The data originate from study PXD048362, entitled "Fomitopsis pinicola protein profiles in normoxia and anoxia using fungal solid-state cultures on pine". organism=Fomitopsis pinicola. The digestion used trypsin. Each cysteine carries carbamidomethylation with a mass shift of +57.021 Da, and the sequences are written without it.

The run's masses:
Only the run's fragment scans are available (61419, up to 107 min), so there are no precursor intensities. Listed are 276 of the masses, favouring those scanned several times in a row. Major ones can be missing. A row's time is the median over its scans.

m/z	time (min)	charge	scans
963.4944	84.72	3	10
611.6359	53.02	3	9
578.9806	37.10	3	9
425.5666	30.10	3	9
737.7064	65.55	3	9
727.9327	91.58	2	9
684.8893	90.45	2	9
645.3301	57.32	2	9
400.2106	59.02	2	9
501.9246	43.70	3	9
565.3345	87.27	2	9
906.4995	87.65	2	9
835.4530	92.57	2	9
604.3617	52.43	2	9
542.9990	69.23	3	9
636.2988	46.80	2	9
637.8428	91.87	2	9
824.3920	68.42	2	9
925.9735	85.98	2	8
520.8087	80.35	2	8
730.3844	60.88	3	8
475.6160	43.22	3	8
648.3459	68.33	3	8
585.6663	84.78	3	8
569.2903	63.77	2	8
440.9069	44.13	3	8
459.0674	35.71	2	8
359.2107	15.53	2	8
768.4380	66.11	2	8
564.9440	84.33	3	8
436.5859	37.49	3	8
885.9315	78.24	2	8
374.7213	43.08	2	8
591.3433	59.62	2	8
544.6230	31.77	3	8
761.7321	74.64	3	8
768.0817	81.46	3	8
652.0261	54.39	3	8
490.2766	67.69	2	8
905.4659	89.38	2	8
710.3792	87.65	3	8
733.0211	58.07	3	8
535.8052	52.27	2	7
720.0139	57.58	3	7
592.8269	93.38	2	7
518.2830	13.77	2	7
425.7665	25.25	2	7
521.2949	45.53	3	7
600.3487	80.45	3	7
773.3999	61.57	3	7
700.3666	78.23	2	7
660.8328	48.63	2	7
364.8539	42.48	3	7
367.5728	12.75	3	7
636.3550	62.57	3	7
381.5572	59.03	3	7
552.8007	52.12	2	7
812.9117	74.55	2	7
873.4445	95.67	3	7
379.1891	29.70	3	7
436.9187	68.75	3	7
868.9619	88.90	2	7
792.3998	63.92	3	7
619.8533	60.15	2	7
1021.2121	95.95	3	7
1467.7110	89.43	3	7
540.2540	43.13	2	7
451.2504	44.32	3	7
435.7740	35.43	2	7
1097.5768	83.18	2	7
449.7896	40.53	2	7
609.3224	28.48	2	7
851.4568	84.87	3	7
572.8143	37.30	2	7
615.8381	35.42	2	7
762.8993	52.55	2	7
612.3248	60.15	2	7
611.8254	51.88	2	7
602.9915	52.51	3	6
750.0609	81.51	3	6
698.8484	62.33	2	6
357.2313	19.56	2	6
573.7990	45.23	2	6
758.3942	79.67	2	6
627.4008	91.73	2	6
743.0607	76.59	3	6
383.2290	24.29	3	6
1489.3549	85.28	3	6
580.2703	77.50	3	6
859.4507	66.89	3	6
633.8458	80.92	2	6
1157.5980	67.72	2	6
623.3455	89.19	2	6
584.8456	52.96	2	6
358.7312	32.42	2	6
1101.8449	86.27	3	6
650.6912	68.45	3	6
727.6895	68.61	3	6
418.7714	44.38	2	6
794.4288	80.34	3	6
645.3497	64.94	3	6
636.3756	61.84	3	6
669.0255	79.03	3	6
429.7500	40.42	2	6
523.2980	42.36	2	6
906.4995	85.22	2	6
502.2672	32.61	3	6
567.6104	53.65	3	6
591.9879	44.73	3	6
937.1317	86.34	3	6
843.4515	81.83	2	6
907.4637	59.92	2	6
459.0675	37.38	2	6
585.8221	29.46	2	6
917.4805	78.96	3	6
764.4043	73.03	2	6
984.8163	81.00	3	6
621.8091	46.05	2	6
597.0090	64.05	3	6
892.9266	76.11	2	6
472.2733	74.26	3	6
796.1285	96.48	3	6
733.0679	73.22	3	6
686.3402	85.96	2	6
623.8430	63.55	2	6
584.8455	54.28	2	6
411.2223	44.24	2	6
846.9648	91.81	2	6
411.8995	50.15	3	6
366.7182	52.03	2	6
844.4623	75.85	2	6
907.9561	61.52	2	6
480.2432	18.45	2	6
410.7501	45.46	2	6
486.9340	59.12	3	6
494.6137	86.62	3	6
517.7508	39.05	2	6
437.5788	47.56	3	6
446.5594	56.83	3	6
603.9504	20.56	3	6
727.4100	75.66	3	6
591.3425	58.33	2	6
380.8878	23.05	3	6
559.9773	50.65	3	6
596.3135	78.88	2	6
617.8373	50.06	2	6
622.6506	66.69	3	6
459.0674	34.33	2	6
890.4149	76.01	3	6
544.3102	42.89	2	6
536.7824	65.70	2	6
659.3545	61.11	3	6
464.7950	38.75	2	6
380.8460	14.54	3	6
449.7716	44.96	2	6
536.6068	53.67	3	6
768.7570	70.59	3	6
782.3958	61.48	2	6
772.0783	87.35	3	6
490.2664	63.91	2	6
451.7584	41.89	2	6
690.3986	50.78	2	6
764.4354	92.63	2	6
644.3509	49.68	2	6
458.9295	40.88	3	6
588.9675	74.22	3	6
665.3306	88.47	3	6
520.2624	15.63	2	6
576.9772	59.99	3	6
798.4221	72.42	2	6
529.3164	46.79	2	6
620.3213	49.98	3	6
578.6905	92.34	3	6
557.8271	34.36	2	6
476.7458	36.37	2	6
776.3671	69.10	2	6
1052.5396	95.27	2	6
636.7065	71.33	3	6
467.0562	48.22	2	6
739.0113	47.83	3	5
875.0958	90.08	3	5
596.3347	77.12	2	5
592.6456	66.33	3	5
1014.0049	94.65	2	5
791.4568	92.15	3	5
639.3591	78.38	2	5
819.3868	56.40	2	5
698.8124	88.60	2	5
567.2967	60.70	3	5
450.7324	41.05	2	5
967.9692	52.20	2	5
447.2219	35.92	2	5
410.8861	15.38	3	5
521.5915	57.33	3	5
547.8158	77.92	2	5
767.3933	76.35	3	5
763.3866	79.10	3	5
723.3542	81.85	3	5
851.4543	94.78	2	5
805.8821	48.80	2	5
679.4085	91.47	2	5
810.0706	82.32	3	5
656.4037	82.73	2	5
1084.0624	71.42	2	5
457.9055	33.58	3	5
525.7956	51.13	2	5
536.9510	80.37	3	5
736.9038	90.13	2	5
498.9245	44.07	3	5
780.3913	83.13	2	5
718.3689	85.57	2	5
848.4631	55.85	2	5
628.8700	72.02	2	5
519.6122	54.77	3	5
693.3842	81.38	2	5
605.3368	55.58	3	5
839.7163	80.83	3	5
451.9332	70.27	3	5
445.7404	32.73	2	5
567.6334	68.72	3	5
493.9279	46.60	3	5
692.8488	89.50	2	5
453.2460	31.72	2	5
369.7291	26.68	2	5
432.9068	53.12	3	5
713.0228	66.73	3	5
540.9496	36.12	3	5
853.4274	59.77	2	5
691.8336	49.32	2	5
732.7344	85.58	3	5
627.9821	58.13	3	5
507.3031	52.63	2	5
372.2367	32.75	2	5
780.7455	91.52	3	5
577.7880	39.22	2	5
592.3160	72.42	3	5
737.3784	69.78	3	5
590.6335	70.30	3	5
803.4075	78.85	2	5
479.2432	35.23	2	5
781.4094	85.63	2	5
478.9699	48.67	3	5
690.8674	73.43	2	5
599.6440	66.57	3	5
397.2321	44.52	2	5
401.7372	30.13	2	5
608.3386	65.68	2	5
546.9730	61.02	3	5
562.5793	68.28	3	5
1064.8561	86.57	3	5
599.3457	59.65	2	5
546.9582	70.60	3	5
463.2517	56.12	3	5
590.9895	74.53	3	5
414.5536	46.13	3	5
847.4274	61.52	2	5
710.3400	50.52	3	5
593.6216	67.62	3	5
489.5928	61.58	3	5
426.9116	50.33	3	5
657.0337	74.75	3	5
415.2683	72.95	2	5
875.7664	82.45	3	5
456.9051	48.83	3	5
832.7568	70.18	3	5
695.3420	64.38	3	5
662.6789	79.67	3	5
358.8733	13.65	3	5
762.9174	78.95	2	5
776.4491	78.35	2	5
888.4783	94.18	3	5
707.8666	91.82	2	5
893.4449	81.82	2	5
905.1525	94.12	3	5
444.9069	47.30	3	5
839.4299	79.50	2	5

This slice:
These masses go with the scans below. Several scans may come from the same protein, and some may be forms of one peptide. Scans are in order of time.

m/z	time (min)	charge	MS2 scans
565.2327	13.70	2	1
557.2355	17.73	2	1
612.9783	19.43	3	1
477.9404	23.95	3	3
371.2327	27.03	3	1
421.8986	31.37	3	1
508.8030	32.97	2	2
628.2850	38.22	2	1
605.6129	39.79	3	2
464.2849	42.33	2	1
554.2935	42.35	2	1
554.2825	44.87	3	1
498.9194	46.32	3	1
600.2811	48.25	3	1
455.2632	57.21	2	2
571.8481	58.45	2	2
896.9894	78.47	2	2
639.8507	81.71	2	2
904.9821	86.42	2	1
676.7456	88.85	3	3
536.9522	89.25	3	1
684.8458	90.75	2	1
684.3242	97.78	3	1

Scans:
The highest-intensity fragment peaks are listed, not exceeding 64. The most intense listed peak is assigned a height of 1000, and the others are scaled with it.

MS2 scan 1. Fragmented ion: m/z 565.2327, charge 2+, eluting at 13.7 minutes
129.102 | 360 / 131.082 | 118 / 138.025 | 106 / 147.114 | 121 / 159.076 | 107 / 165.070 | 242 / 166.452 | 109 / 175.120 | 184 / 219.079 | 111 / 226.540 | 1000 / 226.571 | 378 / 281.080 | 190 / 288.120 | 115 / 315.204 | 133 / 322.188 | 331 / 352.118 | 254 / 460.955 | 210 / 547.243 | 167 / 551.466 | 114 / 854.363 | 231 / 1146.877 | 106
Peak identities: y1 175.120; y2 322.188; y7 854.363
Assignment: M(+15.99)QSSDQDFR [0.90]
From: TATA-binding protein interacting (TIP20) domain-containing protein (FOMPIDRAFT_1061571, S8FI96, Fomitopsis schrenkii)

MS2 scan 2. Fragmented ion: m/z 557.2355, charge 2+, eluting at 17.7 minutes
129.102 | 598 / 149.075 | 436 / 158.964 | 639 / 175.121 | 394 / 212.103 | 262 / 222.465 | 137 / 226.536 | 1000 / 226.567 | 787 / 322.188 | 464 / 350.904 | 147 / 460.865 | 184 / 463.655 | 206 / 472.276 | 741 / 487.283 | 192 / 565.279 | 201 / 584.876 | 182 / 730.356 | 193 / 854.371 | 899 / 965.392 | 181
Against scan 1, this peptide measures about 15.99 Da lighter. The peaks in common include scan 1's y1, y2 and y7.
Peak identities: y1 175.121; y2 322.188; y4 565.279; y7 854.371; y8-NH3 965.392
Assignment: MQSSDQDFR [0.99]
From: TATA-binding protein interacting (TIP20) domain-containing protein (FOMPIDRAFT_1061571, S8FI96, Fomitopsis schrenkii)

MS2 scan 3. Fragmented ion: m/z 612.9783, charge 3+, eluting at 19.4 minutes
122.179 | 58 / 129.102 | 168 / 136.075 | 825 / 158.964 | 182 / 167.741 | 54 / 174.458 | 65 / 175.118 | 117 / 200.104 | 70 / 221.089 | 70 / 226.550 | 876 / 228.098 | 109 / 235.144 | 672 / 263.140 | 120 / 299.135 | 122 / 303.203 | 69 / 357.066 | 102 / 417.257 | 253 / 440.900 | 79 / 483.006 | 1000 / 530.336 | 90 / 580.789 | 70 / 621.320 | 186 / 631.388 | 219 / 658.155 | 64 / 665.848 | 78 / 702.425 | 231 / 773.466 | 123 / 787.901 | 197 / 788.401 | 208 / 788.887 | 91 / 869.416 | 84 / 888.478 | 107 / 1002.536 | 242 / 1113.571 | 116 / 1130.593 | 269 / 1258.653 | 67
Peak identities: y1 175.118; y4 417.257; y5 530.336; y6 631.388; y7 702.425; y8 773.466; y9 888.478; y10 1002.536; y11 1130.593; y12 1258.653; y16 2+ 787.901; y17 2+ 869.416; b2 263.140; y11-NH3 1113.571; y12-NH3 2+ 621.320; a2 235.144; internal AQ 200.104; Y immonium 136.075; y16 2+ isotope 788.401
Assignment: VYGSTAQQNDAATIGGKR [0.99]
From: TATA-binding protein interacting (TIP20) domain-containing protein (FOMPIDRAFT_1061571, S8FI96, Fomitopsis schrenkii)

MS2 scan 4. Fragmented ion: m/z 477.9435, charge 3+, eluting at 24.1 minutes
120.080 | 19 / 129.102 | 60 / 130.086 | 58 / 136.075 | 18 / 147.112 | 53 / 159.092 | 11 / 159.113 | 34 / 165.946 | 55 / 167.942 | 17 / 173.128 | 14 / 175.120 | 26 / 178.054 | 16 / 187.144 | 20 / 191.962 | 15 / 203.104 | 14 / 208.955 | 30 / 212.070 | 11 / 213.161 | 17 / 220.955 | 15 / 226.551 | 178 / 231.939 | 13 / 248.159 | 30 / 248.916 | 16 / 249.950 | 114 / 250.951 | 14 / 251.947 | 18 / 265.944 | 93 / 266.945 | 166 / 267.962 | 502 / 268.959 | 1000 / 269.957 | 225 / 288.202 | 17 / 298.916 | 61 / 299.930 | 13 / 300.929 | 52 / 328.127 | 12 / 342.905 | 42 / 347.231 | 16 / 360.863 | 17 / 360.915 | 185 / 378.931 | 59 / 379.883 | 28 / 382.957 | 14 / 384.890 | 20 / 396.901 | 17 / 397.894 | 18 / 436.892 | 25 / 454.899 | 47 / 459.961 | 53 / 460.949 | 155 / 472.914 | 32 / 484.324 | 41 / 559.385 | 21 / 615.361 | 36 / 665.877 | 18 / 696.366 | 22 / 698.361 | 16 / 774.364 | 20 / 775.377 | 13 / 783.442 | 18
Peak identities: y1 147.112; y2 248.159; y3 347.231; y5 559.385; y12 2+ 615.361; y13 2+ 665.877; b2 203.104; b8 774.364; y1-H2O 129.102; y1-NH3 130.086
Assignment: TTGRTEGAVLVVTK [0.90]
From: TATA-binding protein interacting (TIP20) domain-containing protein (FOMPIDRAFT_1061571, S8FI96, Fomitopsis schrenkii)

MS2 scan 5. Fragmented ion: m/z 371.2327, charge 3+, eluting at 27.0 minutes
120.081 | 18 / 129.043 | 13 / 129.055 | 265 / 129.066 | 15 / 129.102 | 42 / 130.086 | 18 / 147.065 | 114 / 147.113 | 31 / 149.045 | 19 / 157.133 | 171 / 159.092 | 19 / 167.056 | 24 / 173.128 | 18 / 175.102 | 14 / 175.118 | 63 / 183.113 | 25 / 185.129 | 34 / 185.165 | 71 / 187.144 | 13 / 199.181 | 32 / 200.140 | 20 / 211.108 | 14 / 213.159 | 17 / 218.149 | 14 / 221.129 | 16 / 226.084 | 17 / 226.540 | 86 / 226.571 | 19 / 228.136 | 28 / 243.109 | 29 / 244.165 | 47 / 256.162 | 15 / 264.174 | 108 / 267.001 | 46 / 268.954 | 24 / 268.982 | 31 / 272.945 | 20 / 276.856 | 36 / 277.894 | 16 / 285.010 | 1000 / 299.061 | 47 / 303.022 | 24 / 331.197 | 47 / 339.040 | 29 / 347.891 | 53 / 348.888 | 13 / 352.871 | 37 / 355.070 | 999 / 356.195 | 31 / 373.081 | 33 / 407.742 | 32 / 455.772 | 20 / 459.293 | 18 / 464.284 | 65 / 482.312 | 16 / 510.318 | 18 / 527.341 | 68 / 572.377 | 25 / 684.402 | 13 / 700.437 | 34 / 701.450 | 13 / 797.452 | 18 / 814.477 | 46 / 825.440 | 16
Peak identities: y1 147.113; y2 244.165; y3 331.197; y4 459.293; y5 572.377; y6 700.437; y7 814.477; y7 2+ 407.742; y8 2+ 464.284; b2 185.129; y1-H2O 129.102; y1-NH3 130.086; y7-NH3 797.452; y8-NH3 2+ 455.772; a2 157.133
Assignment: ALLNQLKSPK [0.90]
From: TATA-binding protein interacting (TIP20) domain-containing protein (FOMPIDRAFT_1061571, S8FI96, Fomitopsis schrenkii)

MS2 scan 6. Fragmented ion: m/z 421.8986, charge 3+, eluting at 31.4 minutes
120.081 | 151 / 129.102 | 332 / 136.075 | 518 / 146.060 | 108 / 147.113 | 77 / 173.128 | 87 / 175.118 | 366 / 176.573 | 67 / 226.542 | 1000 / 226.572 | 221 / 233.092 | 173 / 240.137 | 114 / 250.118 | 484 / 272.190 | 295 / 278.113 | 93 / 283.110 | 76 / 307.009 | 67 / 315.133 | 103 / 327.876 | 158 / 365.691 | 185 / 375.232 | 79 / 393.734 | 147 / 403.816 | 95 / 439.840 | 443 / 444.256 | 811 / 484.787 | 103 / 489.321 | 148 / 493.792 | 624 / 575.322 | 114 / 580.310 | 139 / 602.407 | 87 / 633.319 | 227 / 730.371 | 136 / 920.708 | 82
Peak identities: y1 175.118; y4 2+ 272.190; y6 2+ 393.734; y7 2+ 444.256; y8 2+ 493.792; y9 2+ 575.322; b2 278.113; y8-H2O 2+ 484.787; a2 250.118; Y immonium 136.075
Assignment: NYVTQDVLRR [0.99]
From: cysteine--tRNA ligase (DAEQUDRAFT_723790, A0A165S9W7, Daedalea quercina)

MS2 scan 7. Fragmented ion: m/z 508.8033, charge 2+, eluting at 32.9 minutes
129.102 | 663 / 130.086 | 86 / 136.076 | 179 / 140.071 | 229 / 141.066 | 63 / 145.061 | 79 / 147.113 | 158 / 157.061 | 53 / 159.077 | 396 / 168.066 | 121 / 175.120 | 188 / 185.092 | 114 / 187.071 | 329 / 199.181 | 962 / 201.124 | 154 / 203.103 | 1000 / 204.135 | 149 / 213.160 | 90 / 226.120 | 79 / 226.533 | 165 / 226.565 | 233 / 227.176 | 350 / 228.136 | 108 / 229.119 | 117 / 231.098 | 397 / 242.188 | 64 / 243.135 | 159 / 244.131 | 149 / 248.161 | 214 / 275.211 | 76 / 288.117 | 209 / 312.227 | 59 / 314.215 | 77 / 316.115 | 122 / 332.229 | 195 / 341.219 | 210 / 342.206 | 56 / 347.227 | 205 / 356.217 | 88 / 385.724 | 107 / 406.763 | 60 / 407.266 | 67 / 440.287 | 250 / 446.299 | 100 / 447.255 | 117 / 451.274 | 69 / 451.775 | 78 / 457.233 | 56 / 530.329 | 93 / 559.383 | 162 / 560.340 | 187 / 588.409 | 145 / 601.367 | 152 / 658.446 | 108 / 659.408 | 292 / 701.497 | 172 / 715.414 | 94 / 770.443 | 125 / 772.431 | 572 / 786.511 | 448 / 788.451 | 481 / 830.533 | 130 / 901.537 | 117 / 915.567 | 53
Compared with scan 4, this peptide measures about 415.22 Da lighter. Shared peaks include that scan's y1, y2, y3 and y5.
Peak identities: y1 147.113; y2 248.161; y3 347.227; y4 446.299; y5 559.383; y6 658.446; y8 786.511; b2 231.098; b3 288.117; y1-H2O 129.102; y1-NH3 130.086; a2 203.103; internal GAV 228.136; internal VLV 312.227; internal GAVL 341.219
Assignment: TEGAVLVVTK [0.99]
From: TATA-binding protein interacting (TIP20) domain-containing protein (FOMPIDRAFT_1061571, S8FI96, Fomitopsis schrenkii)
Further peaks fit a co-eluting peptide: SGVGNAELLR/2 at m/z 508.28, with b2 145.061; y1 175.120; b3 244.131; y4 530.329; y5 601.367; y6 715.414; y7 772.431

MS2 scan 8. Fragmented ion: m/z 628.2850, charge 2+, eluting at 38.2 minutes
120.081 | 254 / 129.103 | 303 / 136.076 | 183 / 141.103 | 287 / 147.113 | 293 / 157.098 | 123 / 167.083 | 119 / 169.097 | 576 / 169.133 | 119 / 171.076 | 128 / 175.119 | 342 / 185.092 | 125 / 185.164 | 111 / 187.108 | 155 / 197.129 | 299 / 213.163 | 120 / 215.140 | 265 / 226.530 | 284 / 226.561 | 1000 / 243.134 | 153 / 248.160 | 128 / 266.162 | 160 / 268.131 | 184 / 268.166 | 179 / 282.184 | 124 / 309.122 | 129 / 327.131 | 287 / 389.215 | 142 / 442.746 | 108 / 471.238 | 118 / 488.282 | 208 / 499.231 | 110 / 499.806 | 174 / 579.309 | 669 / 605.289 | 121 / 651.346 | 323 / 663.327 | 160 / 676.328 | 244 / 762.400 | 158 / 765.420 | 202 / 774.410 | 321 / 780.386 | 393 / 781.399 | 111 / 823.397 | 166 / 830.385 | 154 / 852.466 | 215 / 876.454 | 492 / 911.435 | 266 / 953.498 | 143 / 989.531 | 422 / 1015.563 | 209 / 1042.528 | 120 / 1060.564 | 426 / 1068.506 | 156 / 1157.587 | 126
Peak identities: y1 175.119; y3 389.215; y4 488.282; y5 651.346; y6 780.386; y7 911.435; b3-H2O 327.131; Y immonium 136.076
Assignment: ESQMEYVVDR [0.99]
From: TATA-binding protein interacting (TIP20) domain-containing protein (FOMPIDRAFT_1061571, S8FI96, Fomitopsis schrenkii)

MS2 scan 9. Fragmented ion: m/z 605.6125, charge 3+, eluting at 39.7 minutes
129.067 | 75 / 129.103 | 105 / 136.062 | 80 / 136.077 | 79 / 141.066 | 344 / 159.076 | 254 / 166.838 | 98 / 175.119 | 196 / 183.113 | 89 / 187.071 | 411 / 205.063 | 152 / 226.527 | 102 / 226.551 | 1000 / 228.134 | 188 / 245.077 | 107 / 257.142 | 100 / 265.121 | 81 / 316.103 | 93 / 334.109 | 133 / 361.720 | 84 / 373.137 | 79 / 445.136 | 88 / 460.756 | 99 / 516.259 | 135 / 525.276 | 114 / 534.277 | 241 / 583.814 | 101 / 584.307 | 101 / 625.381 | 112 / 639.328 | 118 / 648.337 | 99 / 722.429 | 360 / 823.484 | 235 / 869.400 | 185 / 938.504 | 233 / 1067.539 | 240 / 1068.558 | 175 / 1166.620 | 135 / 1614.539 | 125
Peak identities: y1 175.119; y5 625.381; y6 722.429; y6 2+ 361.720; y7 823.484; y8 938.504; y9 1067.539; y9 2+ 534.277; y10 1166.620; y10 2+ 583.814; y11 2+ 648.337; b2 187.071; b4 373.137; y8-H2O 2+ 460.756; y9-H2O 2+ 525.276; y11-H2O 2+ 639.328; a2 159.076; internal GM(+15.99) 205.063; internal DE 245.077; internal EGM(+15.99) 334.109
Assignment: ADEGM(+15.99)EVEDTPHSLLR [0.99]
From: TATA-binding protein interacting (TIP20) domain-containing protein (FOMPIDRAFT_1061571, S8FI96, Fomitopsis schrenkii)

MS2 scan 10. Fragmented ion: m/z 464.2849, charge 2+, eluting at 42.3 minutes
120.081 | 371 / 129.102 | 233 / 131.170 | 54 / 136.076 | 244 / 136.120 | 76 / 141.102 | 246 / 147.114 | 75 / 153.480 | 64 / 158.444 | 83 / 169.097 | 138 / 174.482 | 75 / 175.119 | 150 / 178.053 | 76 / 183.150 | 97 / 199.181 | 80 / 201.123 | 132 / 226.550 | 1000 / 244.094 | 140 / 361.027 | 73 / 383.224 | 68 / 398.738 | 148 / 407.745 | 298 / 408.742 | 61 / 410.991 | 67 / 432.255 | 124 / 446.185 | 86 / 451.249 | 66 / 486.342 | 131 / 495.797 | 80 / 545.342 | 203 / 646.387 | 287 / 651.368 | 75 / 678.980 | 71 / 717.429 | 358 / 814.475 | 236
Peak identities: y1 175.119; y4 432.255; y5 545.342; y6 646.387; y7 717.429; y8 814.475; y8 2+ 407.745; b4 383.224; y8-H2O 2+ 398.738; a2 183.150
Assignment: IPATLGLSR [0.99]
From: Cytochrome P450 (FOMPIDRAFT_87477, S8DRB5, Fomitopsis schrenkii)

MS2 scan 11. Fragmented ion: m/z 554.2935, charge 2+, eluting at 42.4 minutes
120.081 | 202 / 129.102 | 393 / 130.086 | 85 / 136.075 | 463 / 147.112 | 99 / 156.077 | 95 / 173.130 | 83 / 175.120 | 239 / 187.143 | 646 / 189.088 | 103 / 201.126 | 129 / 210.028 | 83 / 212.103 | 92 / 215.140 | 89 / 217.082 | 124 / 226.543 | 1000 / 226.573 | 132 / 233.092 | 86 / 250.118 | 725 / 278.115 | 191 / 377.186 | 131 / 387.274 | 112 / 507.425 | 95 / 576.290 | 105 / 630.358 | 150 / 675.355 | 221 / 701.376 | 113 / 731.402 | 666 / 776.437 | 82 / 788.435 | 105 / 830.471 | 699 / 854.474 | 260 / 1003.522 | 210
Peak identities: y1 175.120; y3 387.274; y5 630.358; y6 731.402; y7 830.471; b2 278.115; b3 377.186; a2 250.118; internal VT-CO 173.130; internal VT 201.126; Y immonium 136.075
Assignment: NYVTQDVLR [0.99]
From: cysteine--tRNA ligase (DAEQUDRAFT_723790, A0A165S9W7, Daedalea quercina)

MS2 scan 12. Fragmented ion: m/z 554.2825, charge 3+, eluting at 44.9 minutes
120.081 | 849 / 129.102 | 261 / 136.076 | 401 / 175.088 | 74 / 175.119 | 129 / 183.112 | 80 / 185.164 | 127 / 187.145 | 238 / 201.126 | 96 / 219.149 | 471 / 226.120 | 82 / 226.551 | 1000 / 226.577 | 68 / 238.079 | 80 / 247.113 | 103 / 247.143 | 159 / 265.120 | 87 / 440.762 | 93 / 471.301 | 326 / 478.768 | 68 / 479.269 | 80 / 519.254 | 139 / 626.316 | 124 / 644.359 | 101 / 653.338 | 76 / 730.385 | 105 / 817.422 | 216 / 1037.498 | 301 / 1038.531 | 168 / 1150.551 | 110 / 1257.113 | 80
Peak identities: y1 175.119; y4 471.301; y7 730.385; y8 817.422; y10 1037.498; y10 2+ 519.254; y12 2+ 626.316; b2 247.143; a2 219.149; internal YT 265.120; F immonium 120.081; Y immonium 136.076
Assignment: FVYTIGYSSGDPAKR [0.99]
From: Membrane-associated proteins in eicosanoid and glutathione metabolism (FOMPIDRAFT_151483, S8E9B1, Fomitopsis schrenkii)

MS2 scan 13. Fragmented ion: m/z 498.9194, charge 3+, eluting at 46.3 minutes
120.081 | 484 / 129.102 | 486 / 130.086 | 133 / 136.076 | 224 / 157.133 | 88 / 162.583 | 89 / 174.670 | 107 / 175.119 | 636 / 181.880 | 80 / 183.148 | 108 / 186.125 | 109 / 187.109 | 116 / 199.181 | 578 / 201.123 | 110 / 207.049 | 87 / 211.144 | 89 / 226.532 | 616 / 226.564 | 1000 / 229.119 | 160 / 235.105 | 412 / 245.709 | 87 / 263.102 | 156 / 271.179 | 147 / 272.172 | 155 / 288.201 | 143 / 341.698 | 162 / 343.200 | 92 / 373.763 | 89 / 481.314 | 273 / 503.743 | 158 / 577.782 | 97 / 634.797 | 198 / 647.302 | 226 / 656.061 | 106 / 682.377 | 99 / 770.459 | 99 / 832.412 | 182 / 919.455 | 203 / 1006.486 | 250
Peak identities: y1 175.119; y2 288.201; y5 647.302; y7 832.412; y8 919.455; y9 1006.486; y9 2+ 503.743; y11 2+ 634.797; y2-NH3 271.179; a2 199.181; F immonium 120.081
Assignment: LIDFSSGKDDELR [0.99]
From: TATA-binding protein interacting (TIP20) domain-containing protein (FOMPIDRAFT_1061571, S8FI96, Fomitopsis schrenkii)

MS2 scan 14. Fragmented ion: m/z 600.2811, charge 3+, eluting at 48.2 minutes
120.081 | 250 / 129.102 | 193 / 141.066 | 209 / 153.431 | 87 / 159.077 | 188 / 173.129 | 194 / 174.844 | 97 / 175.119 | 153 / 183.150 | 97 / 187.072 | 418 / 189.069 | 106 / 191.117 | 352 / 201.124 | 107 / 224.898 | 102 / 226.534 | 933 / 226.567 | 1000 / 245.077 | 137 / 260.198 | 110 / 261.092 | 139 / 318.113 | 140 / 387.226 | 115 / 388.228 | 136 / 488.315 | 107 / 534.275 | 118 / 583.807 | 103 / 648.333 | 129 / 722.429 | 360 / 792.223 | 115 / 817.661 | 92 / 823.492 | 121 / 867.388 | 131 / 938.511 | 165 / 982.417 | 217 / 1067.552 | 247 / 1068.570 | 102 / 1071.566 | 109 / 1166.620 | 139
Against scan 9, the neutral mass is about 15.99 Da lighter. Shared peaks include scan 9's y6, y7, y8, y9, y9 2+, y10, y10 2+ and y11 2+.
Peak identities: y1 175.119; y4 488.315; y6 722.429; y7 823.492; y8 938.511; y9 1067.552; y9 2+ 534.275; y10 1166.620; y10 2+ 583.807; y11 2+ 648.333; b2 187.072; a2 159.077; internal EGM 318.113
Assignment: ADEGMEVEDTPHSLLR [0.99]
From: TATA-binding protein interacting (TIP20) domain-containing protein (FOMPIDRAFT_1061571, S8FI96, Fomitopsis schrenkii)

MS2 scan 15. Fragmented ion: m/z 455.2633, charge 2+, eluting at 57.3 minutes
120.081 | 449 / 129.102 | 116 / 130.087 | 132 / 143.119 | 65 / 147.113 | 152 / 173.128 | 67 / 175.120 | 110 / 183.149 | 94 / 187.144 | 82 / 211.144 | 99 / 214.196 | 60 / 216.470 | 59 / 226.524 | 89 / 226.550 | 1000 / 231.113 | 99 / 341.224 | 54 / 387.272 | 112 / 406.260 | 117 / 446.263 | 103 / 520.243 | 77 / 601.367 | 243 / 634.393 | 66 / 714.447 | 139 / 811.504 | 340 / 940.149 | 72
Peak identities: none made
Assignment: not identified

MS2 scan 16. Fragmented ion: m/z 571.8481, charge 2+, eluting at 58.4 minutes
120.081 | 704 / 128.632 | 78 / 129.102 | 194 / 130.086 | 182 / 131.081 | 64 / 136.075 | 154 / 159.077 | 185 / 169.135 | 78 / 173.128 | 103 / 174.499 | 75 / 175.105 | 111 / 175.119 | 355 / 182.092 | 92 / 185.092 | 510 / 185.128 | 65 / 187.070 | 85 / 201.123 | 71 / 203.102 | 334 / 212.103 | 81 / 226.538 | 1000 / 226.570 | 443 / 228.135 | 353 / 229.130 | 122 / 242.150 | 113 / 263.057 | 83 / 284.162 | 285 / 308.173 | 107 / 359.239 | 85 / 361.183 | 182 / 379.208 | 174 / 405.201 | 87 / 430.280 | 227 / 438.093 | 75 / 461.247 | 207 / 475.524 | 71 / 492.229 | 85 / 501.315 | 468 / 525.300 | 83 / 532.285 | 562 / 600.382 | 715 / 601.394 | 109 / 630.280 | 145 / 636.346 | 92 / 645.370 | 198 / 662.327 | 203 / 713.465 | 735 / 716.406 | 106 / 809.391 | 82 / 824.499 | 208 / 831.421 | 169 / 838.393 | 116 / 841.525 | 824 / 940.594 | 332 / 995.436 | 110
Peak identities: y1 175.119; y3 359.239; y4 430.280; y5 501.315; y6 600.382; y7 713.465; y8 841.525; y9 940.594; b2 203.102; y2-NH3 229.130; y8-NH3 824.499; b2-H2O 185.092; b3-H2O 284.162; b5-H2O 525.300; internal TV-CO 173.128; internal AI 185.128; internal TV 201.123; internal VQ 228.135; internal QL 242.150
Assignment: TTVQLVAAIAR [0.99]
From: TATA-binding protein interacting (TIP20) domain-containing protein (FOMPIDRAFT_1061571, S8FI96, Fomitopsis schrenkii)

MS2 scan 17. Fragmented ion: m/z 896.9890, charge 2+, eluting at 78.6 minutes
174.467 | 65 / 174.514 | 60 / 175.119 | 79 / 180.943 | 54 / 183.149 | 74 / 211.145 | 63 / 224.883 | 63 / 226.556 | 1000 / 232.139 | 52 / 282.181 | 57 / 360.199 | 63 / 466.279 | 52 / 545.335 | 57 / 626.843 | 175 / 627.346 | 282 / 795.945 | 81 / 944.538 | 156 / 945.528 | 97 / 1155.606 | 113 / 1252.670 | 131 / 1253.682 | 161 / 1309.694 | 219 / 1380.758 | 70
Peak identities: y1 175.119; y2 232.139; y4 360.199; y9 944.538; y11 1155.606; y12 1252.670; y12 2+ 626.843; y13 1309.694; y14 1380.758; y16 2+ 795.945; internal PLA 282.181; y12 isotope 1253.682
Assignment: TTPLAGPPNPNFLLGAGR [0.99]
From: Cytochrome P450 (FOMPIDRAFT_87477, S8DRB5, Fomitopsis schrenkii)

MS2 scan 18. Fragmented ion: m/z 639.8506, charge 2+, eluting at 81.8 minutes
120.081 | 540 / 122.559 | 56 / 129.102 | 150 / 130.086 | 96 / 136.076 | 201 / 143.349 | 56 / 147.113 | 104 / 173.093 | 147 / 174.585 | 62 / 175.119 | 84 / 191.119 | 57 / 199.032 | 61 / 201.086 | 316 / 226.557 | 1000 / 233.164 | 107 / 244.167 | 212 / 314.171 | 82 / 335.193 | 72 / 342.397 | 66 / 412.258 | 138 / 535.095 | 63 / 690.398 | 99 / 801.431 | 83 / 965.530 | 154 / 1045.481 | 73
Peak identities: y1 147.113; y3 335.193; y6 690.398; y8 965.530; b2 201.086; b3 314.171; y1-H2O 129.102; y1-NH3 130.086; y7-NH3 801.431; a2 173.093; F immonium 120.081
Assignment: AELFQELLSTK [0.99]
From: TATA-binding protein interacting (TIP20) domain-containing protein (FOMPIDRAFT_1061571, S8FI96, Fomitopsis schrenkii)

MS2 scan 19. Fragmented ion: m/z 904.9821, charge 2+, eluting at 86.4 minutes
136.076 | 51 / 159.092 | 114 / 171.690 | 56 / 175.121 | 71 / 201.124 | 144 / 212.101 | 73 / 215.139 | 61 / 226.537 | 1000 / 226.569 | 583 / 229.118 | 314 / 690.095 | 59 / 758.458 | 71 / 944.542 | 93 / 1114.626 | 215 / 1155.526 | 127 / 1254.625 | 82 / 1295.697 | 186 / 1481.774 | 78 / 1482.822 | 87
Peak identities: y1 175.121; y6 758.458; y8 944.542; y11 1295.697; y12 1481.774; b2 229.118; a2 201.124; Y immonium 136.076; W immonium 159.092
Assignment: VEVWSTYSVLLQQTR [0.90]
From: TATA-binding protein interacting (TIP20) domain-containing protein (FOMPIDRAFT_1061571, S8FI96, Fomitopsis schrenkii)

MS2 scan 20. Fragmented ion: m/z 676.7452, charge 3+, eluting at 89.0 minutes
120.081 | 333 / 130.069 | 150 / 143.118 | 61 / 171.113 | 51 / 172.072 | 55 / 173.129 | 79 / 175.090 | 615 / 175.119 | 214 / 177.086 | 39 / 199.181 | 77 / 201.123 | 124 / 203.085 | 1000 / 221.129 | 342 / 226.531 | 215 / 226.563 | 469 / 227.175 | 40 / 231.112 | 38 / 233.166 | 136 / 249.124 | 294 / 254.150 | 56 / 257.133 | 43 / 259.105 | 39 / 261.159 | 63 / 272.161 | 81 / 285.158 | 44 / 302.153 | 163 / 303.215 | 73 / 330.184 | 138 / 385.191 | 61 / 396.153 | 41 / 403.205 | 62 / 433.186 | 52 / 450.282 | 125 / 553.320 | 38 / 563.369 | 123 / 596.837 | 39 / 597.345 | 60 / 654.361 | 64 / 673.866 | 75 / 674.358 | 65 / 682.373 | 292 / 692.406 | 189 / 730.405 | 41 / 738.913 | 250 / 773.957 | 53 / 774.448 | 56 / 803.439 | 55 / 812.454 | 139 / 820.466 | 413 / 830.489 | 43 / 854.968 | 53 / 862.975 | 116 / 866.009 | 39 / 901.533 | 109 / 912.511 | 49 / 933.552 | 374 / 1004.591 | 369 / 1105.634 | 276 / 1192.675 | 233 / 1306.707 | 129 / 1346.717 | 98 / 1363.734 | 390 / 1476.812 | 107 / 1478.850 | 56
Peak identities: y1 175.119; y9 1105.634; y9 2+ 553.320; y13 2+ 773.957; y14 2+ 830.489; y15 2+ 866.009; y16 2+ 901.533; b2 227.175; a2 199.181
Assignment: LLAAIIATRPELLTTLYR [0.90]
From: TATA-binding protein interacting (TIP20) domain-containing protein (FOMPIDRAFT_1061571, S8FI96, Fomitopsis schrenkii)
Further peaks fit a co-eluting peptide: MAVTFLGNSTAIQELFKR/3 at m/z 676.03, with b2 203.085; b3 302.153; y2 303.215; y3 450.282; y4 563.369; y5 692.406; y6 820.466; y7 933.552; y8 1004.591; y10 1192.675; y11 1306.707; y12 1363.734; y13 1476.812

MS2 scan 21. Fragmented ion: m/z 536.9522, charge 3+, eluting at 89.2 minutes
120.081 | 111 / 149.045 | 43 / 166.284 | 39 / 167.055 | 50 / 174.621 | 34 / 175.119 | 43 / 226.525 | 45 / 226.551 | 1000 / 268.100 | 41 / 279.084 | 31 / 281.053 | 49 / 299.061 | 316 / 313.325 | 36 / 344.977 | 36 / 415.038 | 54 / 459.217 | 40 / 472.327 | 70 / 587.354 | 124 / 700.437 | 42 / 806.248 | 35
Peak identities: y1 175.119; y4 472.327; y5 587.354; y6 700.437; b5 459.217; b3-H2O 2+ 120.081
Assignment: AGKSDMFTALDALLR [0.90]
From: TATA-binding protein interacting (TIP20) domain-containing protein (FOMPIDRAFT_1061571, S8FI96, Fomitopsis schrenkii)

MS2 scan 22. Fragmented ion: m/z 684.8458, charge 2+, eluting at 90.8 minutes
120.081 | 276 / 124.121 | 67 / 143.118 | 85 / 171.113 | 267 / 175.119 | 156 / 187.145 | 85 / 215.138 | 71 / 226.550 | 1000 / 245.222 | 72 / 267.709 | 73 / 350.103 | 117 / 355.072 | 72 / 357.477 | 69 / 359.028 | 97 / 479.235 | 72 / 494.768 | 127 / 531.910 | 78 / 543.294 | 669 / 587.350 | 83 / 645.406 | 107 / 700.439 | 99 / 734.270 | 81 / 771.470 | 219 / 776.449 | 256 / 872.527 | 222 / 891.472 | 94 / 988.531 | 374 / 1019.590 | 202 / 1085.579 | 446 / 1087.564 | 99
Compared with scan 21, the neutral mass is about 240.16 Da lighter. Recurring here: that scan's y1, y5 and y6.
Peak identities: y1 175.119; y5 587.350; y6 700.439; y7 771.470; y8 872.527; y9 1019.590; b3 350.103; F immonium 120.081
Assignment: SDM(+15.99)FTALDALLR [0.99]
From: TATA-binding protein interacting (TIP20) domain-containing protein (FOMPIDRAFT_1061571, S8FI96, Fomitopsis schrenkii)
Further peaks fit a co-eluting peptide: AVIPPDMPLFLR/2 at m/z 684.89, with b2 171.113; y5 645.406; y6 776.449; y8 988.531; y9 1085.579

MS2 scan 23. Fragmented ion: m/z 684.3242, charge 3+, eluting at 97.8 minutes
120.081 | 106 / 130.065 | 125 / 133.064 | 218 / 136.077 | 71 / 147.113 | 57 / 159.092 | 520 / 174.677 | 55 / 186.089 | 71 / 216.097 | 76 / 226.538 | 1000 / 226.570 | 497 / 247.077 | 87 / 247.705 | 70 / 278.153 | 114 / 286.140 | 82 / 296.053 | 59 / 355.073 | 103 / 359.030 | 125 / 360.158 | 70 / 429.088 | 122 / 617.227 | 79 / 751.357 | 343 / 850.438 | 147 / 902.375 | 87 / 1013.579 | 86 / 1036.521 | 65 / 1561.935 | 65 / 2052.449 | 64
Peak identities: y1 147.113; y2 278.153; y7 751.357; y8 850.438; y9 1036.521; b6 617.227; b9 902.375; internal IGD 286.140; W immonium 159.092
Assignment: ACAENAIGDLWVSATDVMK [0.90]
From: TATA-binding protein interacting (TIP20) domain-containing protein (FOMPIDRAFT_1061571, S8FI96, Fomitopsis schrenkii)

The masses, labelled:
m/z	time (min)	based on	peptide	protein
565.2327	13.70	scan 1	M(+15.99)QSSDQDFR	TATA-binding protein interacting (TIP20) domain-containing protein (S8FI96)
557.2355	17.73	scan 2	MQSSDQDFR	TATA-binding protein interacting (TIP20) domain-containing protein (S8FI96)
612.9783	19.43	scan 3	VYGSTAQQNDAATIGGKR	TATA-binding protein interacting (TIP20) domain-containing protein (S8FI96)
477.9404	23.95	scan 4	TTGRTEGAVLVVTK	TATA-binding protein interacting (TIP20) domain-containing protein (S8FI96)
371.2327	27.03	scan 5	ALLNQLKSPK	TATA-binding protein interacting (TIP20) domain-containing protein (S8FI96)
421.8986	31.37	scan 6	NYVTQDVLRR	cysteine--tRNA ligase (A0A165S9W7)
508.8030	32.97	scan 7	TEGAVLVVTK	TATA-binding protein interacting (TIP20) domain-containing protein (S8FI96)
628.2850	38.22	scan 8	ESQMEYVVDR	TATA-binding protein interacting (TIP20) domain-containing protein (S8FI96)
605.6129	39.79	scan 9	ADEGM(+15.99)EVEDTPHSLLR	TATA-binding protein interacting (TIP20) domain-containing protein (S8FI96)
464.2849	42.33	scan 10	IPATLGLSR	Cytochrome P450 (S8DRB5)
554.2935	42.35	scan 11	NYVTQDVLR	cysteine--tRNA ligase (A0A165S9W7)
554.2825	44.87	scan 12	FVYTIGYSSGDPAKR	Membrane-associated proteins in eicosanoid and glutathione metabolism (S8E9B1)
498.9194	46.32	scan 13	LIDFSSGKDDELR	TATA-binding protein interacting (TIP20) domain-containing protein (S8FI96)
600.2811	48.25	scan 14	ADEGMEVEDTPHSLLR	TATA-binding protein interacting (TIP20) domain-containing protein (S8FI96)
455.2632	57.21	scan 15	unassigned	-
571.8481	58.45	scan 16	TTVQLVAAIAR	TATA-binding protein interacting (TIP20) domain-containing protein (S8FI96)
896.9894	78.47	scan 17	TTPLAGPPNPNFLLGAGR	Cytochrome P450 (S8DRB5)
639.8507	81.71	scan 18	AELFQELLSTK	TATA-binding protein interacting (TIP20) domain-containing protein (S8FI96)
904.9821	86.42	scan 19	VEVWSTYSVLLQQTR	TATA-binding protein interacting (TIP20) domain-containing protein (S8FI96)
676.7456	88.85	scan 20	LLAAIIATRPELLTTLYR	TATA-binding protein interacting (TIP20) domain-containing protein (S8FI96)
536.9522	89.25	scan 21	AGKSDMFTALDALLR	TATA-binding protein interacting (TIP20) domain-containing protein (S8FI96)
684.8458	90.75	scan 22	SDM(+15.99)FTALDALLR	TATA-binding protein interacting (TIP20) domain-containing protein (S8FI96)
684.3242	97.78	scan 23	ACAENAIGDLWVSATDVMK	TATA-binding protein interacting (TIP20) domain-containing protein (S8FI96)

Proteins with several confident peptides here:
- Scans 1, 2, 3, 4, 5, 7, 8, 9, 13, 14, 16, 18, 19, 20, 21, 22 and 23: 15 peptides of TATA-binding protein interacting (TIP20) domain-containing protein (FOMPIDRAFT_1061571, S8FI96, Fomitopsis schrenkii). These scans cover residues 14-22, 82-104, 209-219, 235-245, 355-372, 391-423, 426-441, 450-459, 597-615, 628-641 and 670-684 of its 1221 residues.
- Scans 6 and 11: 2 peptides of cysteine--tRNA ligase (DAEQUDRAFT_723790, A0A165S9W7, Daedalea quercina). These scans cover residues 61-70 of its 776 residues.
- Scans 10 and 17: 2 peptides of Cytochrome P450 (FOMPIDRAFT_87477, S8DRB5, Fomitopsis schrenkii). These scans cover residues 35-52 and 77-85 of its 533 residues.